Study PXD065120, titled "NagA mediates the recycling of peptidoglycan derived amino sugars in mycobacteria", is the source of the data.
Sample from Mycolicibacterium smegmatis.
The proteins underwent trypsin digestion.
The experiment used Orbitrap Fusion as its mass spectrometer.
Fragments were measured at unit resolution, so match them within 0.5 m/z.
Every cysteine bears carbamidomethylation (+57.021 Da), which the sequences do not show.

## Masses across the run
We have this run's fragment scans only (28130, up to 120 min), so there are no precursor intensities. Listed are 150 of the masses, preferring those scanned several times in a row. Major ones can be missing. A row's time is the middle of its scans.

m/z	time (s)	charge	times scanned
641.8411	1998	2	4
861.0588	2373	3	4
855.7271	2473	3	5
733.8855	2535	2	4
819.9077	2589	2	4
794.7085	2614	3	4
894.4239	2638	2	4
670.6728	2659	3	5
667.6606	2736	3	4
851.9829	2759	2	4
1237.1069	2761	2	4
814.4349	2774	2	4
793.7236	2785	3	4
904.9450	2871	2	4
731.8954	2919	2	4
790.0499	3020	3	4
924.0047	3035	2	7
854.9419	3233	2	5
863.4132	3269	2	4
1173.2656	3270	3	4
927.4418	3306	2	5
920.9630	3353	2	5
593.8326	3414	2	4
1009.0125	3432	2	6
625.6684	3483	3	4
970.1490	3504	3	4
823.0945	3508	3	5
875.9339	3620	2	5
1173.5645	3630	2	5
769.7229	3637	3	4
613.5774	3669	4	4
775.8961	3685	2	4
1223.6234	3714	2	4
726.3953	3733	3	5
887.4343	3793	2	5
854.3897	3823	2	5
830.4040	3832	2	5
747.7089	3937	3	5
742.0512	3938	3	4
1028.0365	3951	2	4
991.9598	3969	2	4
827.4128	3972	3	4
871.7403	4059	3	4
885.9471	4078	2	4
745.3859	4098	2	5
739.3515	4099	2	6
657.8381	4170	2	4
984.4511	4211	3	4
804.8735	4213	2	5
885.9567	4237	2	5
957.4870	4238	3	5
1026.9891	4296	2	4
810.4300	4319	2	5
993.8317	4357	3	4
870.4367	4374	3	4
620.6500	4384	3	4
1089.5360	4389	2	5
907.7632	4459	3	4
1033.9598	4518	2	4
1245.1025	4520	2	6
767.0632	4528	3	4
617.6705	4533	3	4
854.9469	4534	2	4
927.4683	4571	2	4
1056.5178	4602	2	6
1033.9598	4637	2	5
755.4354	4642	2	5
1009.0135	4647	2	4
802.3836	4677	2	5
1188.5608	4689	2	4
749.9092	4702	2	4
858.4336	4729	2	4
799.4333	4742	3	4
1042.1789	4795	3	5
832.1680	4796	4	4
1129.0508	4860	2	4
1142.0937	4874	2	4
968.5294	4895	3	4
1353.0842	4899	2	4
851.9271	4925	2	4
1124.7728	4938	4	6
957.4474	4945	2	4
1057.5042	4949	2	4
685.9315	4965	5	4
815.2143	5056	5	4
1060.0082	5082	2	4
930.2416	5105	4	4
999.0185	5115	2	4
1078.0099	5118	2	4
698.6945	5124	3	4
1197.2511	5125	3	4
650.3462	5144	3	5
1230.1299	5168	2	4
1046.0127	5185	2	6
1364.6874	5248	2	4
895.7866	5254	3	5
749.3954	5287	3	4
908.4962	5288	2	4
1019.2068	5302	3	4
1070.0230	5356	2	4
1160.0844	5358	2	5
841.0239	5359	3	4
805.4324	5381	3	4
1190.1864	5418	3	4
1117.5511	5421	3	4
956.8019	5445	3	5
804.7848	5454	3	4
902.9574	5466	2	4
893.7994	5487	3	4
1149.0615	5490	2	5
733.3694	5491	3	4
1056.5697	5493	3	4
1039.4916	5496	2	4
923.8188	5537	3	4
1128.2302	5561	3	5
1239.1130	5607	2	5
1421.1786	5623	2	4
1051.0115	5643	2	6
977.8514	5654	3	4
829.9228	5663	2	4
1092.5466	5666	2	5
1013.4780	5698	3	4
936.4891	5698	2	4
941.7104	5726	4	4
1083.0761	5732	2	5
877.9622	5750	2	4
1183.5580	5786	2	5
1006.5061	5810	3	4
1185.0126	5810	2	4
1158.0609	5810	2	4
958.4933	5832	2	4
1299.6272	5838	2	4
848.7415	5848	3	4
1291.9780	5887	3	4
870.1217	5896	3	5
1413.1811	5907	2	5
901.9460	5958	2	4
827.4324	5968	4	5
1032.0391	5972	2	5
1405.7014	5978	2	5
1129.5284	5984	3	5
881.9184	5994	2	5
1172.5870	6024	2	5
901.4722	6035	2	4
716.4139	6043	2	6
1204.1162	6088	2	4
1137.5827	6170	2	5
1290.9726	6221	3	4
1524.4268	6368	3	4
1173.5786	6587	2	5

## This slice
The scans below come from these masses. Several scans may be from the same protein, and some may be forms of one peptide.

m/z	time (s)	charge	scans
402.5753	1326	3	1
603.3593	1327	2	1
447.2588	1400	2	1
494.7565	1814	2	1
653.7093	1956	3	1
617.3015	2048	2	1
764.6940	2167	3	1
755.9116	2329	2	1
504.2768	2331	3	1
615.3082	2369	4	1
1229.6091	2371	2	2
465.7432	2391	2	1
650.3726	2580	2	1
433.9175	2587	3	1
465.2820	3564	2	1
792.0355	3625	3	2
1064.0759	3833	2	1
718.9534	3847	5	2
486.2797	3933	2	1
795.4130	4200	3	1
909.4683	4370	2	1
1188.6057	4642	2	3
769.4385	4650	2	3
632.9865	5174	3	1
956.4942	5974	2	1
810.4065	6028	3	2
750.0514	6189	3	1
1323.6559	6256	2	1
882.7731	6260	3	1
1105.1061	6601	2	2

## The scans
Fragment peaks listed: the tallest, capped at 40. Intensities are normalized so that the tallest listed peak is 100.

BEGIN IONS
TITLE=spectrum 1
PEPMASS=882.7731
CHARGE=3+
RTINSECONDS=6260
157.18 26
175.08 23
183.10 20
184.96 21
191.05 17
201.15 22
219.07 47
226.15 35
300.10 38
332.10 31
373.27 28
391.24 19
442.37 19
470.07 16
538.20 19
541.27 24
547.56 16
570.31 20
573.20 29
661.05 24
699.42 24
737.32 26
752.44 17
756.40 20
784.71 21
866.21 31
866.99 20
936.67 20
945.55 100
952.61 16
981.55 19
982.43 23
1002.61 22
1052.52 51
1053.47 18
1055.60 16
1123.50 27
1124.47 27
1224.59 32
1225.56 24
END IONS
Candidate: LADLGAPIPQFAEVTAADEAQEFSR (confidence 99%)
Protein: N5-carboxyaminoimidazole ribonucleotide synthase (purK, I7FHE6)
Peaks accounted for: a2 or y1-H2O at 157.18 | y1 at 175.08 | b2 at 184.96 | b3 at 300.10 | y3-H2O at 391.24 | b5 at 470.07 | y4 at 538.20 | b6 at 541.27 | y6 at 737.32 | y7 at 866.21 | y8 at 981.55 | y9 at 1052.52 | y10 or b11 at 1123.50 | y11 at 1224.59 | y11 13C at 1225.56

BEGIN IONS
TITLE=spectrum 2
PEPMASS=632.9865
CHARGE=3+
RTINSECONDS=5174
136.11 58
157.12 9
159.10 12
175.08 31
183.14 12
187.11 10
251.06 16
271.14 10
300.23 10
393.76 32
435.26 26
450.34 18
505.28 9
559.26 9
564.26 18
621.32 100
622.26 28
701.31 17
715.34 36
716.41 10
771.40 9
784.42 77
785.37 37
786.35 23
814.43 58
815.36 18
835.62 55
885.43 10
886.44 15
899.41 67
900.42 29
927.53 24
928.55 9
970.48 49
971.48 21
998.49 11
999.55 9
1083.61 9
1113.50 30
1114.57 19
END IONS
Candidate: GGITDRDVLADYGEFLR (confidence 99%)
Protein: Phosphomannomutase/phosphoglucomutase (MSMEG_1834, A0QTG6)
Peaks accounted for: imm Y at 136.11 | y1-H2O at 157.12 | y1 at 175.08 | y2-NH3 at 271.14 | y3 at 435.26 | y7^2 at 450.34 | y4 at 564.26 | y5 at 621.32 | y5 13C at 622.26 | b7 at 715.34 | b7 13C at 716.41 | y6 at 784.42 | y6 13C at 785.37 | b8 at 814.43 | b8 13C at 815.36 | y14^2 at 835.62 | y7 at 899.41 | y7 13C at 900.42 | b9 at 927.53 | b9 13C at 928.55 | y8 at 970.48 | y8 13C at 971.48 | b10 at 998.49 | b10 13C at 999.55 | y9 at 1083.61 | b11 at 1113.50 | b11 13C at 1114.57

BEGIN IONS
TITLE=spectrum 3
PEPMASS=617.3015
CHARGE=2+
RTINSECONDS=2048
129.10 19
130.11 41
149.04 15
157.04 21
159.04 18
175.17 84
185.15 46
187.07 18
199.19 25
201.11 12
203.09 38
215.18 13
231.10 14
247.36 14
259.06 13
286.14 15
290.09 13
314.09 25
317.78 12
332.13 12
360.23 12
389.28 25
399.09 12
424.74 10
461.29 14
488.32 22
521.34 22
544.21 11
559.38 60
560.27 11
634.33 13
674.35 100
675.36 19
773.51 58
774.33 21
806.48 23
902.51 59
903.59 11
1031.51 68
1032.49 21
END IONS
Candidate: TTEEVDAVVDR (confidence 99%)
Protein: Phosphomannomutase/phosphoglucomutase (MSMEG_1834, A0QTG6)
Peaks accounted for: y1 or a2 at 175.17 | b2-H2O at 185.15 | b2 at 203.09 | y2 at 290.09 | b3-H2O at 314.09 | b3 at 332.13 | y3 at 389.28 | b4 at 461.29 | y4 at 488.32 | y5 at 559.38 | y6 at 674.35 | b6 at 675.36 | y7 at 773.51 | y7 13C at 774.33 | y8 at 902.51 | y8 13C at 903.59 | y9 at 1031.51 | y9 13C at 1032.49

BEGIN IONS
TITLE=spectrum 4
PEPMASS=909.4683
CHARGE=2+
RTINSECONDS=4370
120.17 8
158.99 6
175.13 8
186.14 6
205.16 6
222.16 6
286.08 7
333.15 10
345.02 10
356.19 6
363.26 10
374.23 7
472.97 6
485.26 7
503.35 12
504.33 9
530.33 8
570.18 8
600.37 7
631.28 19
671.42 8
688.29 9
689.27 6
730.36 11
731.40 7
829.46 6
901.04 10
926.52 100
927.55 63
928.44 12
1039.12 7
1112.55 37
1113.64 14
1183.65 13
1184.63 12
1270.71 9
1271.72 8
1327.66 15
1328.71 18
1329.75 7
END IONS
Candidate: SAFGQGSAWPVVQTVQR (confidence 99%)
Protein: N5-carboxyaminoimidazole ribonucleotide synthase (purK, I7FHE6)
Peaks accounted for: imm F at 120.17 | y1 at 175.13 | y2-NH3 at 286.08 | b4-H2O at 345.02 | b4 at 363.26 | y4-H2O at 485.26 | y4 at 503.35 | b6-H2O at 530.33 | y5 at 631.28 | b8-H2O at 688.29 | y6 at 730.36 | y7 at 829.46 | y8 at 926.52 | y8 13C at 927.55 | y9 at 1112.55 | y9 13C at 1113.64 | y10 at 1183.65 | y10 13C at 1184.63 | y11 at 1270.71 | y11 13C at 1271.72 | y12 at 1327.66

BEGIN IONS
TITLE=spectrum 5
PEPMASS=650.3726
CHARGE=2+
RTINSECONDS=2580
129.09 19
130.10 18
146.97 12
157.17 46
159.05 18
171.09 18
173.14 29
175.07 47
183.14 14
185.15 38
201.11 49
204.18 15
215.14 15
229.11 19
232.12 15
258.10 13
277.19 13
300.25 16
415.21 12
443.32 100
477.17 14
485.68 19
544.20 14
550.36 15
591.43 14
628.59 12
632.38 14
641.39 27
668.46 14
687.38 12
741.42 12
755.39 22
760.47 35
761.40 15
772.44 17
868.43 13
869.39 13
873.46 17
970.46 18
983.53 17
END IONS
Candidate: SLVDLSGSRPLR (confidence 99%)
Protein: Phosphomannomutase/phosphoglucomutase (MSMEG_1834, A0QTG6)
Peaks accounted for: y1-H2O at 157.17 | a2 at 173.14 | y1 at 175.07 | b2-H2O at 183.14 | b2 at 201.11 | b3 at 300.25 | b4 at 415.21 | y8^2 at 443.32 | y10^2 at 550.36 | y5 at 628.59 | prec-H2O^2 at 641.39 | y6-NH3 at 668.46 | b8-H2O at 741.42 | y7-NH3 at 755.39 | y7 at 772.44 | y8-NH3 at 868.43 | y9-NH3 at 983.53

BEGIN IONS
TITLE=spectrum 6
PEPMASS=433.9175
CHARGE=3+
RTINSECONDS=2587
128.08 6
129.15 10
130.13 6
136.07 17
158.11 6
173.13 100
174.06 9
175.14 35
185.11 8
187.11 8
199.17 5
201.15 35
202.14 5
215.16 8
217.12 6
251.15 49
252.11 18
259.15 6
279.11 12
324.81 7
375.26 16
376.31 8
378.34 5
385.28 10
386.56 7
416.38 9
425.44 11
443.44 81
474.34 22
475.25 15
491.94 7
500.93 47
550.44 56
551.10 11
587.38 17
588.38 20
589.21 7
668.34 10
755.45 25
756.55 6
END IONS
The same neutral mass as scan 5, in a different charge state and at about the same time. Shared peaks include that scan's b2, y1, y8^2 and y10^2.
Candidate: SLVDLSGSRPLR (confidence 99%)
Protein: Phosphomannomutase/phosphoglucomutase (MSMEG_1834, A0QTG6)
Peaks accounted for: y1-NH3 at 158.11 | a2 at 173.13 | y1 at 175.14 | b2 at 201.15 | y3 at 385.28 | y8^2 at 443.44 | y9-H2O^2 at 491.94 | y9^2 at 500.93 | y10^2 at 550.44 | y7-NH3 at 755.45 | y7-NH3 13C at 756.55

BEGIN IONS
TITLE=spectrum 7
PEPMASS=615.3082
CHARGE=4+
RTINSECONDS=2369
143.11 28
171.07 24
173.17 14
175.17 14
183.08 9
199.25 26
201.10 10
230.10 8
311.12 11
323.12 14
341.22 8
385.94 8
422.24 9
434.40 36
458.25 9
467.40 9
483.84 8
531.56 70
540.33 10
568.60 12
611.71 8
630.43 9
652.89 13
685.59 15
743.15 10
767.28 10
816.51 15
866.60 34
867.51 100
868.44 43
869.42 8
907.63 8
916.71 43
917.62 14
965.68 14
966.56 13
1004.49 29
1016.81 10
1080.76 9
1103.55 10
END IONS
Candidate: VAQGATVVTFDHEHVPTEHLDR (confidence 99%)
Protein: N5-carboxyaminoimidazole ribonucleotide synthase (purK, I7FHE6)
Peaks accounted for: a2 at 143.11 | b2 at 171.07 | y1 at 175.17 | y6^2 at 385.94 | y7^2 at 434.40 | y8^2 at 483.84 | b15^3 at 531.56 | y4 at 540.33 | y11^2 at 685.59 | y12^2 at 743.15 | y13^2 at 816.51 | y14^2 at 866.60 | y7 at 867.51 | y7 13C at 868.44 | y15-H2O^2 at 907.63 | y15^2 at 916.71 | y8 at 966.56 | y17^2 at 1016.81 | y19^2 at 1080.76 | y9 at 1103.55

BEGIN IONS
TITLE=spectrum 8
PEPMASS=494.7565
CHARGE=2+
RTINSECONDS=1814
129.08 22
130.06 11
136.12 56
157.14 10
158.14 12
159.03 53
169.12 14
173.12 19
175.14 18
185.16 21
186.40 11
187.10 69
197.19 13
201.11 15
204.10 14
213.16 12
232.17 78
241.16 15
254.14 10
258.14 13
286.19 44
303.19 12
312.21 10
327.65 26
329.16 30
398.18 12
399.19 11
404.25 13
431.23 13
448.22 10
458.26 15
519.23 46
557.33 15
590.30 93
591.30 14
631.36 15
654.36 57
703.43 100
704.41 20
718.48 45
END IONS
Candidate: DAVLAATDGR (confidence 99%)
Protein: Oxidoreductase, zinc-binding dehydrogenase family protein (MSMEG_0097, A0QNM5)
Peaks accounted for: y1-H2O at 157.14 | y1-NH3 at 158.14 | a2 at 159.03 | b2-H2O at 169.12 | y1 at 175.14 | b2 at 187.10 | y2 at 232.17 | a3 at 258.14 | b3 at 286.19 | y3-H2O at 329.16 | y4-NH3 at 431.23 | y4 at 448.22 | y5 at 519.23 | y6 at 590.30 | y6 13C at 591.30 | y7 at 703.43 | y7 13C at 704.41

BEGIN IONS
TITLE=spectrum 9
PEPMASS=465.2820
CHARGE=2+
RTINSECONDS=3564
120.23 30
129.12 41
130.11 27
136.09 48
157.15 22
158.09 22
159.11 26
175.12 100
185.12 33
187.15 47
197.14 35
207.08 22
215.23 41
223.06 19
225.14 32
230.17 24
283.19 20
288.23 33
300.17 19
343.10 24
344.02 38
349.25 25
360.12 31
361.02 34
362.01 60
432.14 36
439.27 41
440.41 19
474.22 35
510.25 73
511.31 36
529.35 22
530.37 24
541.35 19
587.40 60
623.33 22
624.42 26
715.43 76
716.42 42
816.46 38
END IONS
Candidate: LTQLWLR (confidence 99%)
Protein: Acyl-CoA dehydrogenase (MSMEI_6406, I7GB42)
Peaks accounted for: y1-H2O at 157.15 | imm W at 159.11 | y1 at 175.12 | a2 at 187.15 | b2-H2O at 197.14 | b2 at 215.23 | y2 at 288.23 | b3 at 343.10 | y3 at 474.22 | y4 at 587.40 | b5-H2O at 624.42 | y5 at 715.43 | y5 13C at 716.42 | y6 at 816.46

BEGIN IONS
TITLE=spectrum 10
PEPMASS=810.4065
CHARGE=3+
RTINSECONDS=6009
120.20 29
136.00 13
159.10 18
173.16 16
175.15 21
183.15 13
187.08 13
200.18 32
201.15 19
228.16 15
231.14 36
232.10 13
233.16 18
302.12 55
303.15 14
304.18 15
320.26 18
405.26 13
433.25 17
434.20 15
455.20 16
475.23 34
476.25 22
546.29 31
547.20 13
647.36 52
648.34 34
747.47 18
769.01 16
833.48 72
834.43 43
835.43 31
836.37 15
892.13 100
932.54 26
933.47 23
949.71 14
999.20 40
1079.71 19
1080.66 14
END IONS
Candidate: AEIVVMSNVLGAPETPAMSLDER (confidence 60%)
Protein: N5-carboxyaminoimidazole ribonucleotide synthase (purK, I7FHE6), if the peptide is right
Peaks accounted for: a2 at 173.16 | y1 at 175.15 | b2-H2O at 183.15 | y2 at 304.18 | b15-H2O^2 at 747.47 | b19^2 at 949.71

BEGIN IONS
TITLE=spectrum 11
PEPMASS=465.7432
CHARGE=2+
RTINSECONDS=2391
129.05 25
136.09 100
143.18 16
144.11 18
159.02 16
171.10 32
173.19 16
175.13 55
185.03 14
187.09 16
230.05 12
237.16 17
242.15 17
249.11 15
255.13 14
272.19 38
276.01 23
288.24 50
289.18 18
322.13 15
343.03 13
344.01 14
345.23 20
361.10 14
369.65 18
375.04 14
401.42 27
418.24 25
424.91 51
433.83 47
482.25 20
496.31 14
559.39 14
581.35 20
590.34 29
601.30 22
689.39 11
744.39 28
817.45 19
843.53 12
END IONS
Candidate: LGAVGDGWR (confidence 99%)
Protein: Acyl-CoA dehydrogenase (MSMEI_6406, I7GB42)
Peaks accounted for: a2 at 143.18 | imm W at 159.02 | b2 at 171.10 | y1 at 175.13 | b3 at 242.15 | y6^2 at 345.23 | y2 at 361.10 | y3 at 418.24 | y5 at 590.34 | y6 at 689.39 | y8 at 817.45

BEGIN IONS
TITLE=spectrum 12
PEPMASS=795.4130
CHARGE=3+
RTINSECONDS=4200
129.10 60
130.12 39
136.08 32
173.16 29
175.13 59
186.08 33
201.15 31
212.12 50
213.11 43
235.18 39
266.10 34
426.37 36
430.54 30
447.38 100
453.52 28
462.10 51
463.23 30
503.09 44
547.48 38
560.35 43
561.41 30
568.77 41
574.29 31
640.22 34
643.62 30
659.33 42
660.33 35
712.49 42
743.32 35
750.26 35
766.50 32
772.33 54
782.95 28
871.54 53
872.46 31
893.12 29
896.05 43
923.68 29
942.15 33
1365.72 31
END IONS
Candidate: HKPTFTPNVDGGDFVIVINADK (confidence 90%)
Protein: Large ribosomal subunit protein uL13 (rplM, A0QSP8)
Peaks accounted for: y1-H2O at 129.10 | b3-H2O^2 at 173.16 | b2 at 266.10 | y4 at 447.38 | b8-H2O^2 at 453.52 | y5 at 560.35 | y6 at 659.33 | b6 at 712.49 | y7 at 772.33 | y8 at 871.54 | y8 13C at 872.46 | b8 at 923.68

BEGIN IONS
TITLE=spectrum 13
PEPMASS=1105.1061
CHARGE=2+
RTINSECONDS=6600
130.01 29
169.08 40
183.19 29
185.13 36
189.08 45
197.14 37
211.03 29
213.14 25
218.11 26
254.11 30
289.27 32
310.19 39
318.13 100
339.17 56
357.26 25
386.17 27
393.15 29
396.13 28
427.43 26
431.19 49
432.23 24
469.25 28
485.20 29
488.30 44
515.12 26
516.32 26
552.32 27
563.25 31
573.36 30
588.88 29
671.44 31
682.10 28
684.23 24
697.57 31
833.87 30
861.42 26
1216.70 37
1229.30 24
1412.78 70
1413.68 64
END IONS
Candidate: GMELLGPVPVLPGLGTLFEGGR (confidence 90%)
Protein: Decarboxylase (MSMEI_2430, I7FJI8)
Peaks accounted for: b2 at 189.08 | y3 at 289.27 | b3 at 318.13 | b4 at 431.19 | y11^2 at 552.32 | a6 at 573.36 | y17^2 at 833.87 | y12 at 1216.70 | y14 at 1412.78 | y14 13C at 1413.68

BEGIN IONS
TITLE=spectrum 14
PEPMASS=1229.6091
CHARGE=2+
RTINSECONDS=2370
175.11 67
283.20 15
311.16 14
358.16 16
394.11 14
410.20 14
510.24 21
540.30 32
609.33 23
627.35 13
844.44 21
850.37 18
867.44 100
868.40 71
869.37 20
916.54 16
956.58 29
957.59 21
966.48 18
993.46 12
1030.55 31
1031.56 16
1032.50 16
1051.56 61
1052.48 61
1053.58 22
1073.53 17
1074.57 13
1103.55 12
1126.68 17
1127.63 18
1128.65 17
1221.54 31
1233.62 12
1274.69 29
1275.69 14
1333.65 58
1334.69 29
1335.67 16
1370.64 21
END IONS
Same neutral mass as scan 7, in a different charge state and at about the same time. Recurring here: that scan's y1, y4, y7, y8, y9 and y15^2.
Candidate: VAQGATVVTFDHEHVPTEHLDR (confidence 90%)
Protein: N5-carboxyaminoimidazole ribonucleotide synthase (purK, I7FHE6)
Peaks accounted for: y1 at 175.11 | b5-NH3 at 410.20 | b6-H2O at 510.24 | y4 at 540.30 | b7-H2O at 609.33 | b7 at 627.35 | y7-NH3 at 850.37 | y7 at 867.44 | y7 13C at 868.40 | y15^2 at 916.54 | b10-H2O at 956.58 | y8 at 966.48 | y9 at 1103.55 | prec-NH3^2 at 1221.54

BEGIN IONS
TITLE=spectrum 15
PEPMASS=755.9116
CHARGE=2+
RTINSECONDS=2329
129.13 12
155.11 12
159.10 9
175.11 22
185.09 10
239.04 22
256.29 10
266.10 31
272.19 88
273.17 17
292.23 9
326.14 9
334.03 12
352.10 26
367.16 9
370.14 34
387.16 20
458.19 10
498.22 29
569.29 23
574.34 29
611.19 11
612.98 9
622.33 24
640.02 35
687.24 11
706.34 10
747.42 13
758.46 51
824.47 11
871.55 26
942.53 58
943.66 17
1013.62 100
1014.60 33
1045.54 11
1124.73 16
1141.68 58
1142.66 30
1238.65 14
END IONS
Candidate: MTHQAAIALGQTLR (confidence 99%)
Protein: N5-carboxyaminoimidazole ribonucleotide synthase (purK, I7FHE6)
Peaks accounted for: y1 at 175.11 | b3-H2O at 352.10 | b3 at 370.14 | b4 at 498.22 | b5 at 569.29 | y5 at 574.34 | b6-H2O at 622.33 | y12^2 at 640.02 | y7 at 758.46 | b8 at 824.47 | y8 at 871.55 | y9 at 942.53 | y9 13C at 943.66 | y10 at 1013.62 | y10 13C at 1014.60 | y11-NH3 at 1124.73 | y11 at 1141.68 | y11 13C at 1142.66

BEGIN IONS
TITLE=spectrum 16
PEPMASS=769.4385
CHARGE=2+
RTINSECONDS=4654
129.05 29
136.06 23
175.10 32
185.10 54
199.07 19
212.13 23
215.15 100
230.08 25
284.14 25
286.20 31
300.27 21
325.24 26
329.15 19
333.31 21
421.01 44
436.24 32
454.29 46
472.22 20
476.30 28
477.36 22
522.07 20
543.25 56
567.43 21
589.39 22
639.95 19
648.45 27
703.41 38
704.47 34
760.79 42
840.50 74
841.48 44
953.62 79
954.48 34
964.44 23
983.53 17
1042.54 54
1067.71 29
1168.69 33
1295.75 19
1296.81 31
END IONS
Candidate: EIGATIIHNLITSR (confidence 99%)
Protein: Phosphomannomutase/phosphoglucomutase (MSMEG_1834, A0QTG6)
Peaks accounted for: y1 at 175.10 | a2 at 215.15 | b3 at 300.27 | y7^2 at 421.01 | b5-H2O at 454.29 | b5 at 472.22 | y4 at 476.30 | b6-H2O at 567.43 | y5 at 589.39 | y12^2 at 648.45 | y6 at 703.41 | prec-H2O^2 at 760.79 | y7 at 840.50 | y7 13C at 841.48 | y8 at 953.62 | y8 13C at 954.48 | y12 at 1295.75

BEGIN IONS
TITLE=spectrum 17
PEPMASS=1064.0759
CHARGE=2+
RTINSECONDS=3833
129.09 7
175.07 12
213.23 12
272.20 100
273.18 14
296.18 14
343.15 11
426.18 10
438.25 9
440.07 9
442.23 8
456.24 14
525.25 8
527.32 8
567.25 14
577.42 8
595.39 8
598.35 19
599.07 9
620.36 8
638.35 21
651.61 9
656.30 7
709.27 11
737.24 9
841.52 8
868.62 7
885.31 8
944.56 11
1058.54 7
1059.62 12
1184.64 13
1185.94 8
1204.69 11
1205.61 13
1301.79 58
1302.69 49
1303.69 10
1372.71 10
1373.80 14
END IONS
Candidate: LVADGVTVAPPPEALVHAQDK (confidence 90%)
Protein: N5-carboxyaminoimidazole ribonucleotide synthase (purK, I7FHE6)
Peaks accounted for: y1-H2O at 129.09 | b2 at 213.23 | b5-H2O at 438.25 | b5 at 456.24 | a6 at 527.32 | y5 at 598.35 | b7-H2O at 638.35 | y12^2 at 651.61 | b7 at 656.30 | y11 at 1204.69 | y12 at 1301.79 | y12 13C at 1302.69 | y13 at 1372.71

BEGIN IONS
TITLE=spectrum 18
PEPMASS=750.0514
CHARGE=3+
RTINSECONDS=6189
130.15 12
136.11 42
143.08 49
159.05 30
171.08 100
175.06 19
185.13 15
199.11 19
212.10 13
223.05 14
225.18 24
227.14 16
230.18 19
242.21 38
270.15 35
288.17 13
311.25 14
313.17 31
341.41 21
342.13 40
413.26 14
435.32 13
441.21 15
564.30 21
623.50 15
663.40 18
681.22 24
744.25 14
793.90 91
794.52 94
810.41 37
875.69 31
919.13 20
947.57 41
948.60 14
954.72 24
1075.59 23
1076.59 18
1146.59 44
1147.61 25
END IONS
Candidate: VAVAASYPEDVAQHFVEFLR (confidence 99%)
Protein: Decarboxylase (MSMEI_2430, I7FJI8)
Peaks accounted for: imm Y at 136.11 | a2 at 143.08 | b2 at 171.08 | y1 at 175.06 | a3 at 242.21 | b3 at 270.15 | y2 at 288.17 | a4 at 313.17 | y3 at 435.32 | y4 at 564.30 | y10^2 at 623.50 | y5 at 663.40 | y11^2 at 681.22 | prec-H2O^3 at 744.25 | y6 at 810.41 | y14^2 at 875.69 | y15^2 at 919.13 | y7 at 947.57 | y7 13C at 948.60 | y16^2 at 954.72 | y8 at 1075.59 | y8 13C at 1076.59 | y9 at 1146.59 | y9 13C at 1147.61

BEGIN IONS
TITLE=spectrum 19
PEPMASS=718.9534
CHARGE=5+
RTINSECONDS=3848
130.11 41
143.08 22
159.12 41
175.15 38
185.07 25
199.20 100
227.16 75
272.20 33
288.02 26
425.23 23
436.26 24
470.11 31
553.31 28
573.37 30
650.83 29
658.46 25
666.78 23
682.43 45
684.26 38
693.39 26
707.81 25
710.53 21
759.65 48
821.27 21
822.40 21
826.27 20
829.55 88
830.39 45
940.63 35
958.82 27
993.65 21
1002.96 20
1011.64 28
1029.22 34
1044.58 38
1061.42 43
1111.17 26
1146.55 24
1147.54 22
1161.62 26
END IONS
Candidate: ILVNELAMRPHNSGHWTM(ox)DGAVTSQFEQHLR (confidence 55%); alternatively ILVNELAM(ox)RPHNSGHWTMDGAVTSQFEQHLR (confidence 30%)
Same sequence; the site is what is uncertain.
Protein: N5-carboxyaminoimidazole ribonucleotide synthase (purK, I7FHE6)
Fragments explained for the leading candidate: imm W at 159.12 | y1 at 175.15 | a2 at 199.20 | b2 at 227.16 | y3 at 425.23 | y4 at 553.31 | y9^2 or y15-H2O^3 at 573.37 | y11^2 at 658.46 | y5 or b6 at 682.43 | b20^3 at 759.65 | y6 at 829.55 | y6 13C at 830.39 | y8 at 1044.58

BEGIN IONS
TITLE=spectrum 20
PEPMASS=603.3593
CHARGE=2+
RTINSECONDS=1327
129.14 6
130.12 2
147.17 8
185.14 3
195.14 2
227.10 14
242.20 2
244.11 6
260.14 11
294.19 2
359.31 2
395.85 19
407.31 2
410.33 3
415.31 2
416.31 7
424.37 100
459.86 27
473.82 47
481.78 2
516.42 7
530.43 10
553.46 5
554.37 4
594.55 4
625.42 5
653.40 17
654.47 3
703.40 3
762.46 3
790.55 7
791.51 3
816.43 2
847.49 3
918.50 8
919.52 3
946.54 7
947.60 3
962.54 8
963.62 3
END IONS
Candidate: SRPAAAVHGVIK (confidence 99%)
Protein: Phosphomannomutase/phosphoglucomutase (MSMEG_1834, A0QTG6)
Peaks accounted for: y1-H2O at 129.14 | y1 at 147.17 | b2-NH3 at 227.10 | y2-H2O at 242.20 | b2 at 244.11 | y2 at 260.14 | y3 at 359.31 | b8^2 at 395.85 | y4 at 416.31 | b9^2 at 424.37 | b10^2 at 473.82 | b11^2 at 530.43 | y5 at 553.46 | b6 at 554.37 | prec-H2O^2 at 594.55 | a7 at 625.42 | b7 at 653.40 | b7 13C at 654.47 | a8 at 762.46 | b8 at 790.55 | b8 13C at 791.51 | b9 at 847.49 | a10 at 918.50 | b10 at 946.54 | b10 13C at 947.60 | y10 at 962.54 | y10 13C at 963.62

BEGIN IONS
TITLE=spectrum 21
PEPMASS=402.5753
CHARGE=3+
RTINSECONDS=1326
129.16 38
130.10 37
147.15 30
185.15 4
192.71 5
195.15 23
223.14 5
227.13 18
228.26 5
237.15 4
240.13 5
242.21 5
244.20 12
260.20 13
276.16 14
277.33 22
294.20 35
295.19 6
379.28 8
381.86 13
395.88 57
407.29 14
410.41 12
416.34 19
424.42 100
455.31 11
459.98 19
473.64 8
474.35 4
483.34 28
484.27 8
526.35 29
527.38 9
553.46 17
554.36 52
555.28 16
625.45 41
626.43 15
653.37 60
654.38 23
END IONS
Same neutral mass as scan 20, in a different charge state and at about the same time. The peaks in common include that scan's b6, b7, b8^2, b9^2, y1, y2, y4 and y5.
Candidate: SRPAAAVHGVIK (confidence 99%)
Protein: Phosphomannomutase/phosphoglucomutase (MSMEG_1834, A0QTG6)
Peaks accounted for: y1-H2O at 129.16 | y1 at 147.15 | b2-NH3 at 227.13 | b2 at 244.20 | y2 at 260.20 | b8^2 at 395.88 | y4 at 416.34 | b9^2 at 424.42 | a5 at 455.31 | b5 at 483.34 | b5 13C at 484.27 | y5 at 553.46 | b6 at 554.36 | b6 13C at 555.28 | b7 at 653.37 | b7 13C at 654.38

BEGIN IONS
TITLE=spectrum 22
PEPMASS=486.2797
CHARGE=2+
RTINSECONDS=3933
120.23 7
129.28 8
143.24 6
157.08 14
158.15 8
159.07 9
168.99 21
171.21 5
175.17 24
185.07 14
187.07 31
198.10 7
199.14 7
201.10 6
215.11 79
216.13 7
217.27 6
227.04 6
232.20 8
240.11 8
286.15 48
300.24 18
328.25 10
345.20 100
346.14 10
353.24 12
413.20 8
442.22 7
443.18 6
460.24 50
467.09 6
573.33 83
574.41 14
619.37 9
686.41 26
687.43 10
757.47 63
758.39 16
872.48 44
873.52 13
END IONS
Candidate: VDALLDLGR (confidence 99%)
Protein: Decarboxylase (MSMEI_2430, I7FJI8)
Peaks accounted for: y1-H2O at 157.08 | y1 at 175.17 | a2 at 187.07 | b2-NH3 at 198.10 | b2 at 215.11 | y2 at 232.20 | b3 at 286.15 | y3-NH3 at 328.25 | y3 at 345.20 | y4-H2O at 442.22 | y4 at 460.24 | y5 at 573.33 | y5 13C at 574.41 | y6 at 686.41 | y6 13C at 687.43 | y7 at 757.47 | y7 13C at 758.39 | y8 at 872.48 | y8 13C at 873.52

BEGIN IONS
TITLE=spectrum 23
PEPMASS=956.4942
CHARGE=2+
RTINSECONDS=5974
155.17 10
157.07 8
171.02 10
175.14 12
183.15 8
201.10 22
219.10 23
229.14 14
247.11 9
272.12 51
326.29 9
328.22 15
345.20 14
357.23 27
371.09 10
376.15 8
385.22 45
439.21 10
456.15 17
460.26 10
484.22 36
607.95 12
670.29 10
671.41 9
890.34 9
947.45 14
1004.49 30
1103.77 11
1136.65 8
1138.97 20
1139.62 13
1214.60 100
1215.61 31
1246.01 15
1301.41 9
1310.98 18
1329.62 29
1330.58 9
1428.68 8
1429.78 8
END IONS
Candidate: GVDLVVDPIGGPAFDDAVR (confidence 99%)
Protein: Oxidoreductase, zinc-binding dehydrogenase family protein (MSMEG_0097, A0QNM5)
Peaks accounted for: b2 at 157.07 | y1 at 175.14 | b3 at 272.12 | y3-NH3 at 328.22 | y3 at 345.20 | a4 at 357.23 | b4 at 385.22 | y4 at 460.26 | b5 at 484.22 | y12^2 at 607.95 | a7 at 670.29 | y8 at 890.34 | y10 at 1004.49 | y12 at 1214.60 | y12 13C at 1215.61 | y13 at 1329.62 | y13 13C at 1330.58 | y14 at 1428.68 | y14 13C at 1429.78

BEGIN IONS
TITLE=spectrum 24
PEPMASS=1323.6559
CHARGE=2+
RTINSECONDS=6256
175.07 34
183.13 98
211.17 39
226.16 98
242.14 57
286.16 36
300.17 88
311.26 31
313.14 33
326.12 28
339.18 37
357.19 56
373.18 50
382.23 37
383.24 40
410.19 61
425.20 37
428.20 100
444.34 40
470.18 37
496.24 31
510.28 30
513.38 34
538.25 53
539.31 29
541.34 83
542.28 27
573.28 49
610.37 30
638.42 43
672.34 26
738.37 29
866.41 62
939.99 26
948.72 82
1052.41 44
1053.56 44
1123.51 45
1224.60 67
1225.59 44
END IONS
Same neutral mass as scan 1, at another charge and at about the same time. The peaks in common include scan 1's b3, b5, b6, y1, y4, y7, y9 and y11.
Candidate: LADLGAPIPQFAEVTAADEAQEFSR (confidence 90%)
Protein: N5-carboxyaminoimidazole ribonucleotide synthase (purK, I7FHE6)
Peaks accounted for: y1 at 175.07 | b3 at 300.17 | b5 at 470.18 | y4 at 538.25 | b6 at 541.34 | b6 13C at 542.28 | a7 at 610.37 | b7 at 638.42 | y7 at 866.41 | y17^2 at 948.72 | y9 at 1052.41 | y10 at 1123.51 | y11 at 1224.60 | y11 13C at 1225.59

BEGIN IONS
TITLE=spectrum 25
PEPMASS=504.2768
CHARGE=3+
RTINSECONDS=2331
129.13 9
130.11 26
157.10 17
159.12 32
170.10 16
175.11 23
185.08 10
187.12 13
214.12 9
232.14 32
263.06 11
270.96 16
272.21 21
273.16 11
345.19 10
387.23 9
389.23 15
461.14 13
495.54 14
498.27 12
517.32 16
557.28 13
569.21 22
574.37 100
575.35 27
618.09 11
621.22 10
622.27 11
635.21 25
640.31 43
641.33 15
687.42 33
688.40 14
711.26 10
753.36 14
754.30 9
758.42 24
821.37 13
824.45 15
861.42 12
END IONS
Same neutral mass as scan 15, in a different charge state and at about the same time. Recurring here: that scan's b5, b8, y1, y5 and y7.
Candidate: MTHQAAIALGQTLR (confidence 99%)
Protein: N5-carboxyaminoimidazole ribonucleotide synthase (purK, I7FHE6)
Peaks accounted for: y1-H2O at 157.10 | y1 at 175.11 | y3 at 389.23 | y4 at 517.32 | y5-NH3 at 557.28 | b5 at 569.21 | y5 at 574.37 | y5 13C at 575.35 | b6-H2O at 622.27 | b6 at 640.31 | b6 13C at 641.33 | y6 at 687.42 | y6 13C at 688.40 | b7 at 753.36 | b7 13C at 754.30 | y7 at 758.42 | b8 at 824.45

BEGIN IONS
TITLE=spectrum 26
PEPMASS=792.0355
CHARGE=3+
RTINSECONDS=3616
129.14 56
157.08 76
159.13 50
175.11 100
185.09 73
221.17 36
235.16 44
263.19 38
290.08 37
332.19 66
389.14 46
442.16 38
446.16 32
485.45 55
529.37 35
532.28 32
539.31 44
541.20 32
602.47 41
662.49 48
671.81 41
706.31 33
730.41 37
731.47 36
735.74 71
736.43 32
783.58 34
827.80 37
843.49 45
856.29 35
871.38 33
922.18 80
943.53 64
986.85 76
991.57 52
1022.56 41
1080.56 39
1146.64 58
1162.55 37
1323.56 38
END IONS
Candidate: ALM(ox)AETSAIFGGEHSAHYYFR (confidence 99%)
Protein: Phosphomannomutase/phosphoglucomutase (MSMEG_1834, A0QTG6)
Peaks accounted for: y1-H2O or a2 at 157.08 | y1 at 175.11 | b2 at 185.09 | b3 at 332.19 | y11^3 at 442.16 | b5 at 532.28 | y11^2 at 662.49 | y12^2 at 735.74 | y14^2 at 827.80 | y6 at 856.29 | y15^2 at 871.38 | y16^2 at 922.18 | y7 at 943.53 | y17^2 at 986.85 | y8 at 1080.56 | y11 at 1323.56

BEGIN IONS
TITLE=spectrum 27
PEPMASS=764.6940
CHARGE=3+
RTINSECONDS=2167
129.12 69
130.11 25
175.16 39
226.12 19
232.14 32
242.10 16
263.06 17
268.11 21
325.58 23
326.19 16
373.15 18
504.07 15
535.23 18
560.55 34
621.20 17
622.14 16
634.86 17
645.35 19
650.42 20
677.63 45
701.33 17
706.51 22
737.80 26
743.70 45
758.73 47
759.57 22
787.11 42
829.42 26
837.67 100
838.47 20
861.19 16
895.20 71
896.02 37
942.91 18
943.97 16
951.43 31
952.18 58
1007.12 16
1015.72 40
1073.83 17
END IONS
Candidate: M(ox)DKLDTGSHGDLQLDDGRFR (confidence 99%)
Protein: Cupin 2, conserved barrel (MSMEG_2571, A0QVH0)
Peaks accounted for: y1 at 175.16 | b2 at 263.06 | y4^2 at 268.11 | y5^2 at 325.58 | b3-H2O at 373.15 | y4 at 535.23 | y9^2 at 560.55 | y17^3 or b12-H2O^2 at 634.86 | y5 at 650.42 | y18^3 at 677.63 | y14^2 at 787.11 | y15^2 at 837.67 | y16^2 at 895.20 | y17^2 at 951.43 | y18^2 at 1015.72

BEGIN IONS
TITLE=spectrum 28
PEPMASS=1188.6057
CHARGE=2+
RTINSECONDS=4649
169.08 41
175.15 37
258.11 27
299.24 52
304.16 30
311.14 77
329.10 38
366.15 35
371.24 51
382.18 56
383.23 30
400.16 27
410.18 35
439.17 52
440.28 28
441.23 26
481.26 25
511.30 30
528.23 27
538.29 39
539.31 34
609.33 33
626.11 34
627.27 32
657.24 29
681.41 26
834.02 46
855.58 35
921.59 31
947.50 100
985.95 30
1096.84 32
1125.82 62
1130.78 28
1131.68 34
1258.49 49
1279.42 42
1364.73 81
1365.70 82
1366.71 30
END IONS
Candidate: EQAAGVAAASGVPASSTSLAFVDAAK (confidence 90%)
Protein: Decarboxylase (MSMEI_2430, I7FJI8)
Peaks accounted for: b2 at 258.11 | b3-H2O at 311.14 | b3 at 329.10 | b4-H2O at 382.18 | b4 at 400.16 | b5-H2O at 439.17 | a6 at 528.23 | b6-H2O at 538.29 | b7-H2O at 609.33 | b8-NH3 at 681.41 | y9 at 921.59 | y14 at 1364.73 | y14 13C at 1365.70

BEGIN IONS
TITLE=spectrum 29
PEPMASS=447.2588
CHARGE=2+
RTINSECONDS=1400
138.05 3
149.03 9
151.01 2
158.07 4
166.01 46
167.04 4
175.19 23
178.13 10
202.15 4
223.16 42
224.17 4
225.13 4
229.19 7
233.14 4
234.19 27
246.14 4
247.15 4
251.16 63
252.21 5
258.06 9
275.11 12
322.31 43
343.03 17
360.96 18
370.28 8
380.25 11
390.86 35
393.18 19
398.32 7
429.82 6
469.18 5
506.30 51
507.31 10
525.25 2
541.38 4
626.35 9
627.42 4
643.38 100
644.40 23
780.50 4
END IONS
Candidate: IHHLFAR (confidence 99%)
Protein: N5-carboxyaminoimidazole ribonucleotide synthase (purK, I7FHE6)
Peaks accounted for: y1-NH3 at 158.07 | y1 at 175.19 | a2 at 223.16 | y2-NH3 at 229.19 | b2-H2O at 233.14 | y2 at 246.14 | b2 at 251.16 | y5^2 at 322.31 | b3-H2O at 370.28 | y6^2 at 390.86 | y3 at 393.18 | y4 at 506.30 | y4 13C at 507.31 | y5-NH3 at 626.35 | y5-NH3 13C at 627.42 | y5 at 643.38 | y5 13C at 644.40 | y6 at 780.50

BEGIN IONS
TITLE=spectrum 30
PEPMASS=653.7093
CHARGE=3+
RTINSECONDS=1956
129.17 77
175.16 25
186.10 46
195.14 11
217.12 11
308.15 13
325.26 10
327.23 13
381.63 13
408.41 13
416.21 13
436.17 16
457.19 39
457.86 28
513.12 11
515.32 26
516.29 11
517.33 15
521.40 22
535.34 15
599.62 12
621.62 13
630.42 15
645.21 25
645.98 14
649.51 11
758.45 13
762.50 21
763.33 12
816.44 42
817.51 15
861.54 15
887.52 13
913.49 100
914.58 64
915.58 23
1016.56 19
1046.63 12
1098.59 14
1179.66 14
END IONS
Candidate: KLGHVNLVGKPGEDVAAVR (confidence 99%)
Protein: N5-carboxyaminoimidazole ribonucleotide synthase (purK, I7FHE6)
Peaks accounted for: y1 at 175.16 | b6^2 at 325.26 | y3-H2O at 327.23 | y4 at 416.21 | b4 at 436.17 | y9^2 at 457.19 | y5 at 515.32 | y5 13C at 516.29 | b5-H2O at 517.33 | y10^2 at 521.40 | b5 at 535.34 | y12^2 at 599.62 | y6 at 630.42 | b6 at 649.51 | b7 at 762.50 | b7 13C at 763.33 | y8 at 816.44 | y8 13C at 817.51 | b8 at 861.54 | y9 at 913.49 | y9 13C at 914.58 | b10 at 1046.63 | y11 at 1098.59 | y12-H2O at 1179.66

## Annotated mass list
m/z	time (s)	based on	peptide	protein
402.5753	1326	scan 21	SRPAAAVHGVIK	Phosphomannomutase/phosphoglucomutase (A0QTG6)
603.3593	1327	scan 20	SRPAAAVHGVIK	Phosphomannomutase/phosphoglucomutase (A0QTG6)
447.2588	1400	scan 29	IHHLFAR	purK
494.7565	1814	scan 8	DAVLAATDGR	Oxidoreductase, zinc-binding dehydrogenase family protein (A0QNM5)
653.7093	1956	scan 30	KLGHVNLVGKPGEDVAAVR	purK
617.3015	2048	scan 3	TTEEVDAVVDR	Phosphomannomutase/phosphoglucomutase (A0QTG6)
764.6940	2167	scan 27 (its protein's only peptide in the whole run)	M(ox)DKLDTGSHGDLQLDDGRFR	Cupin 2, conserved barrel (A0QVH0) (rests on one peptide)
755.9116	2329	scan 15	MTHQAAIALGQTLR	purK
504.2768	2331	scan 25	MTHQAAIALGQTLR	purK
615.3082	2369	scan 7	VAQGATVVTFDHEHVPTEHLDR	purK
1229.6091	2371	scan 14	VAQGATVVTFDHEHVPTEHLDR	purK
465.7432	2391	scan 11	LGAVGDGWR	Acyl-CoA dehydrogenase (I7GB42)
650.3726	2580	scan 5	SLVDLSGSRPLR	Phosphomannomutase/phosphoglucomutase (A0QTG6)
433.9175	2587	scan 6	SLVDLSGSRPLR	Phosphomannomutase/phosphoglucomutase (A0QTG6)
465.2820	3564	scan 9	LTQLWLR	Acyl-CoA dehydrogenase (I7GB42)
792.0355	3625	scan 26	ALM(ox)AETSAIFGGEHSAHYYFR	Phosphomannomutase/phosphoglucomutase (A0QTG6)
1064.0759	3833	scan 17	LVADGVTVAPPPEALVHAQDK	purK
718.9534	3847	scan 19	ILVNELAMRPHNSGHWTM(ox)DGAVTSQFEQHLR (site uncertain)	purK
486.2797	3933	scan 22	VDALLDLGR	Decarboxylase (I7FJI8)
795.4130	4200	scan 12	HKPTFTPNVDGGDFVIVINADK	rplM
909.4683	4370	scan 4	SAFGQGSAWPVVQTVQR	purK
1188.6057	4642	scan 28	EQAAGVAAASGVPASSTSLAFVDAAK	Decarboxylase (I7FJI8)
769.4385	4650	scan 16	EIGATIIHNLITSR	Phosphomannomutase/phosphoglucomutase (A0QTG6)
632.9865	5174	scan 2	GGITDRDVLADYGEFLR	Phosphomannomutase/phosphoglucomutase (A0QTG6)
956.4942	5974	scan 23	GVDLVVDPIGGPAFDDAVR	Oxidoreductase, zinc-binding dehydrogenase family protein (A0QNM5)
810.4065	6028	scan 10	AEIVVMSNVLGAPETPAMSLDER (uncertain)	purK, if the peptide is right
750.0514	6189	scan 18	VAVAASYPEDVAQHFVEFLR	Decarboxylase (I7FJI8)
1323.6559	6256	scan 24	LADLGAPIPQFAEVTAADEAQEFSR	purK
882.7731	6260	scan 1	LADLGAPIPQFAEVTAADEAQEFSR	purK
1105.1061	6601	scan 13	GMELLGPVPVLPGLGTLFEGGR	Decarboxylase (I7FJI8)

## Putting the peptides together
- Scans 1, 4, 7, 14, 15, 17, 19, 24, 25, 29 and 30: 8 peptides of N5-carboxyaminoimidazole ribonucleotide synthase (purK, I7FHE6). These scans cover residues 29-42, 73-115, 122-146, 208-224, 275-305, 342-348 and 366-384 of its 411 residues. Scan 10 may belong here too.
- Scans 2, 3, 5, 6, 16, 20, 21 and 26: 6 peptides of Phosphomannomutase/phosphoglucomutase (MSMEG_1834, A0QTG6). These scans cover residues 2-13, 149-177, 279-292, 317-337 and 439-449 of its 472 residues.
- Scans 8 and 23: 2 peptides of Oxidoreductase, zinc-binding dehydrogenase family protein (MSMEG_0097, A0QNM5). These scans cover residues 195-223 of its 321 residues.
- Scans 9 and 11: 2 peptides of Acyl-CoA dehydrogenase (MSMEI_6406, I7GB42). These scans cover residues 216-224 and 271-277 of its 396 residues.
- Scans 13, 18, 22 and 28: 4 peptides of Decarboxylase (MSMEI_2430, I7FJI8). These scans cover residues 44-52, 89-114, 121-140 and 218-239 of its 240 residues.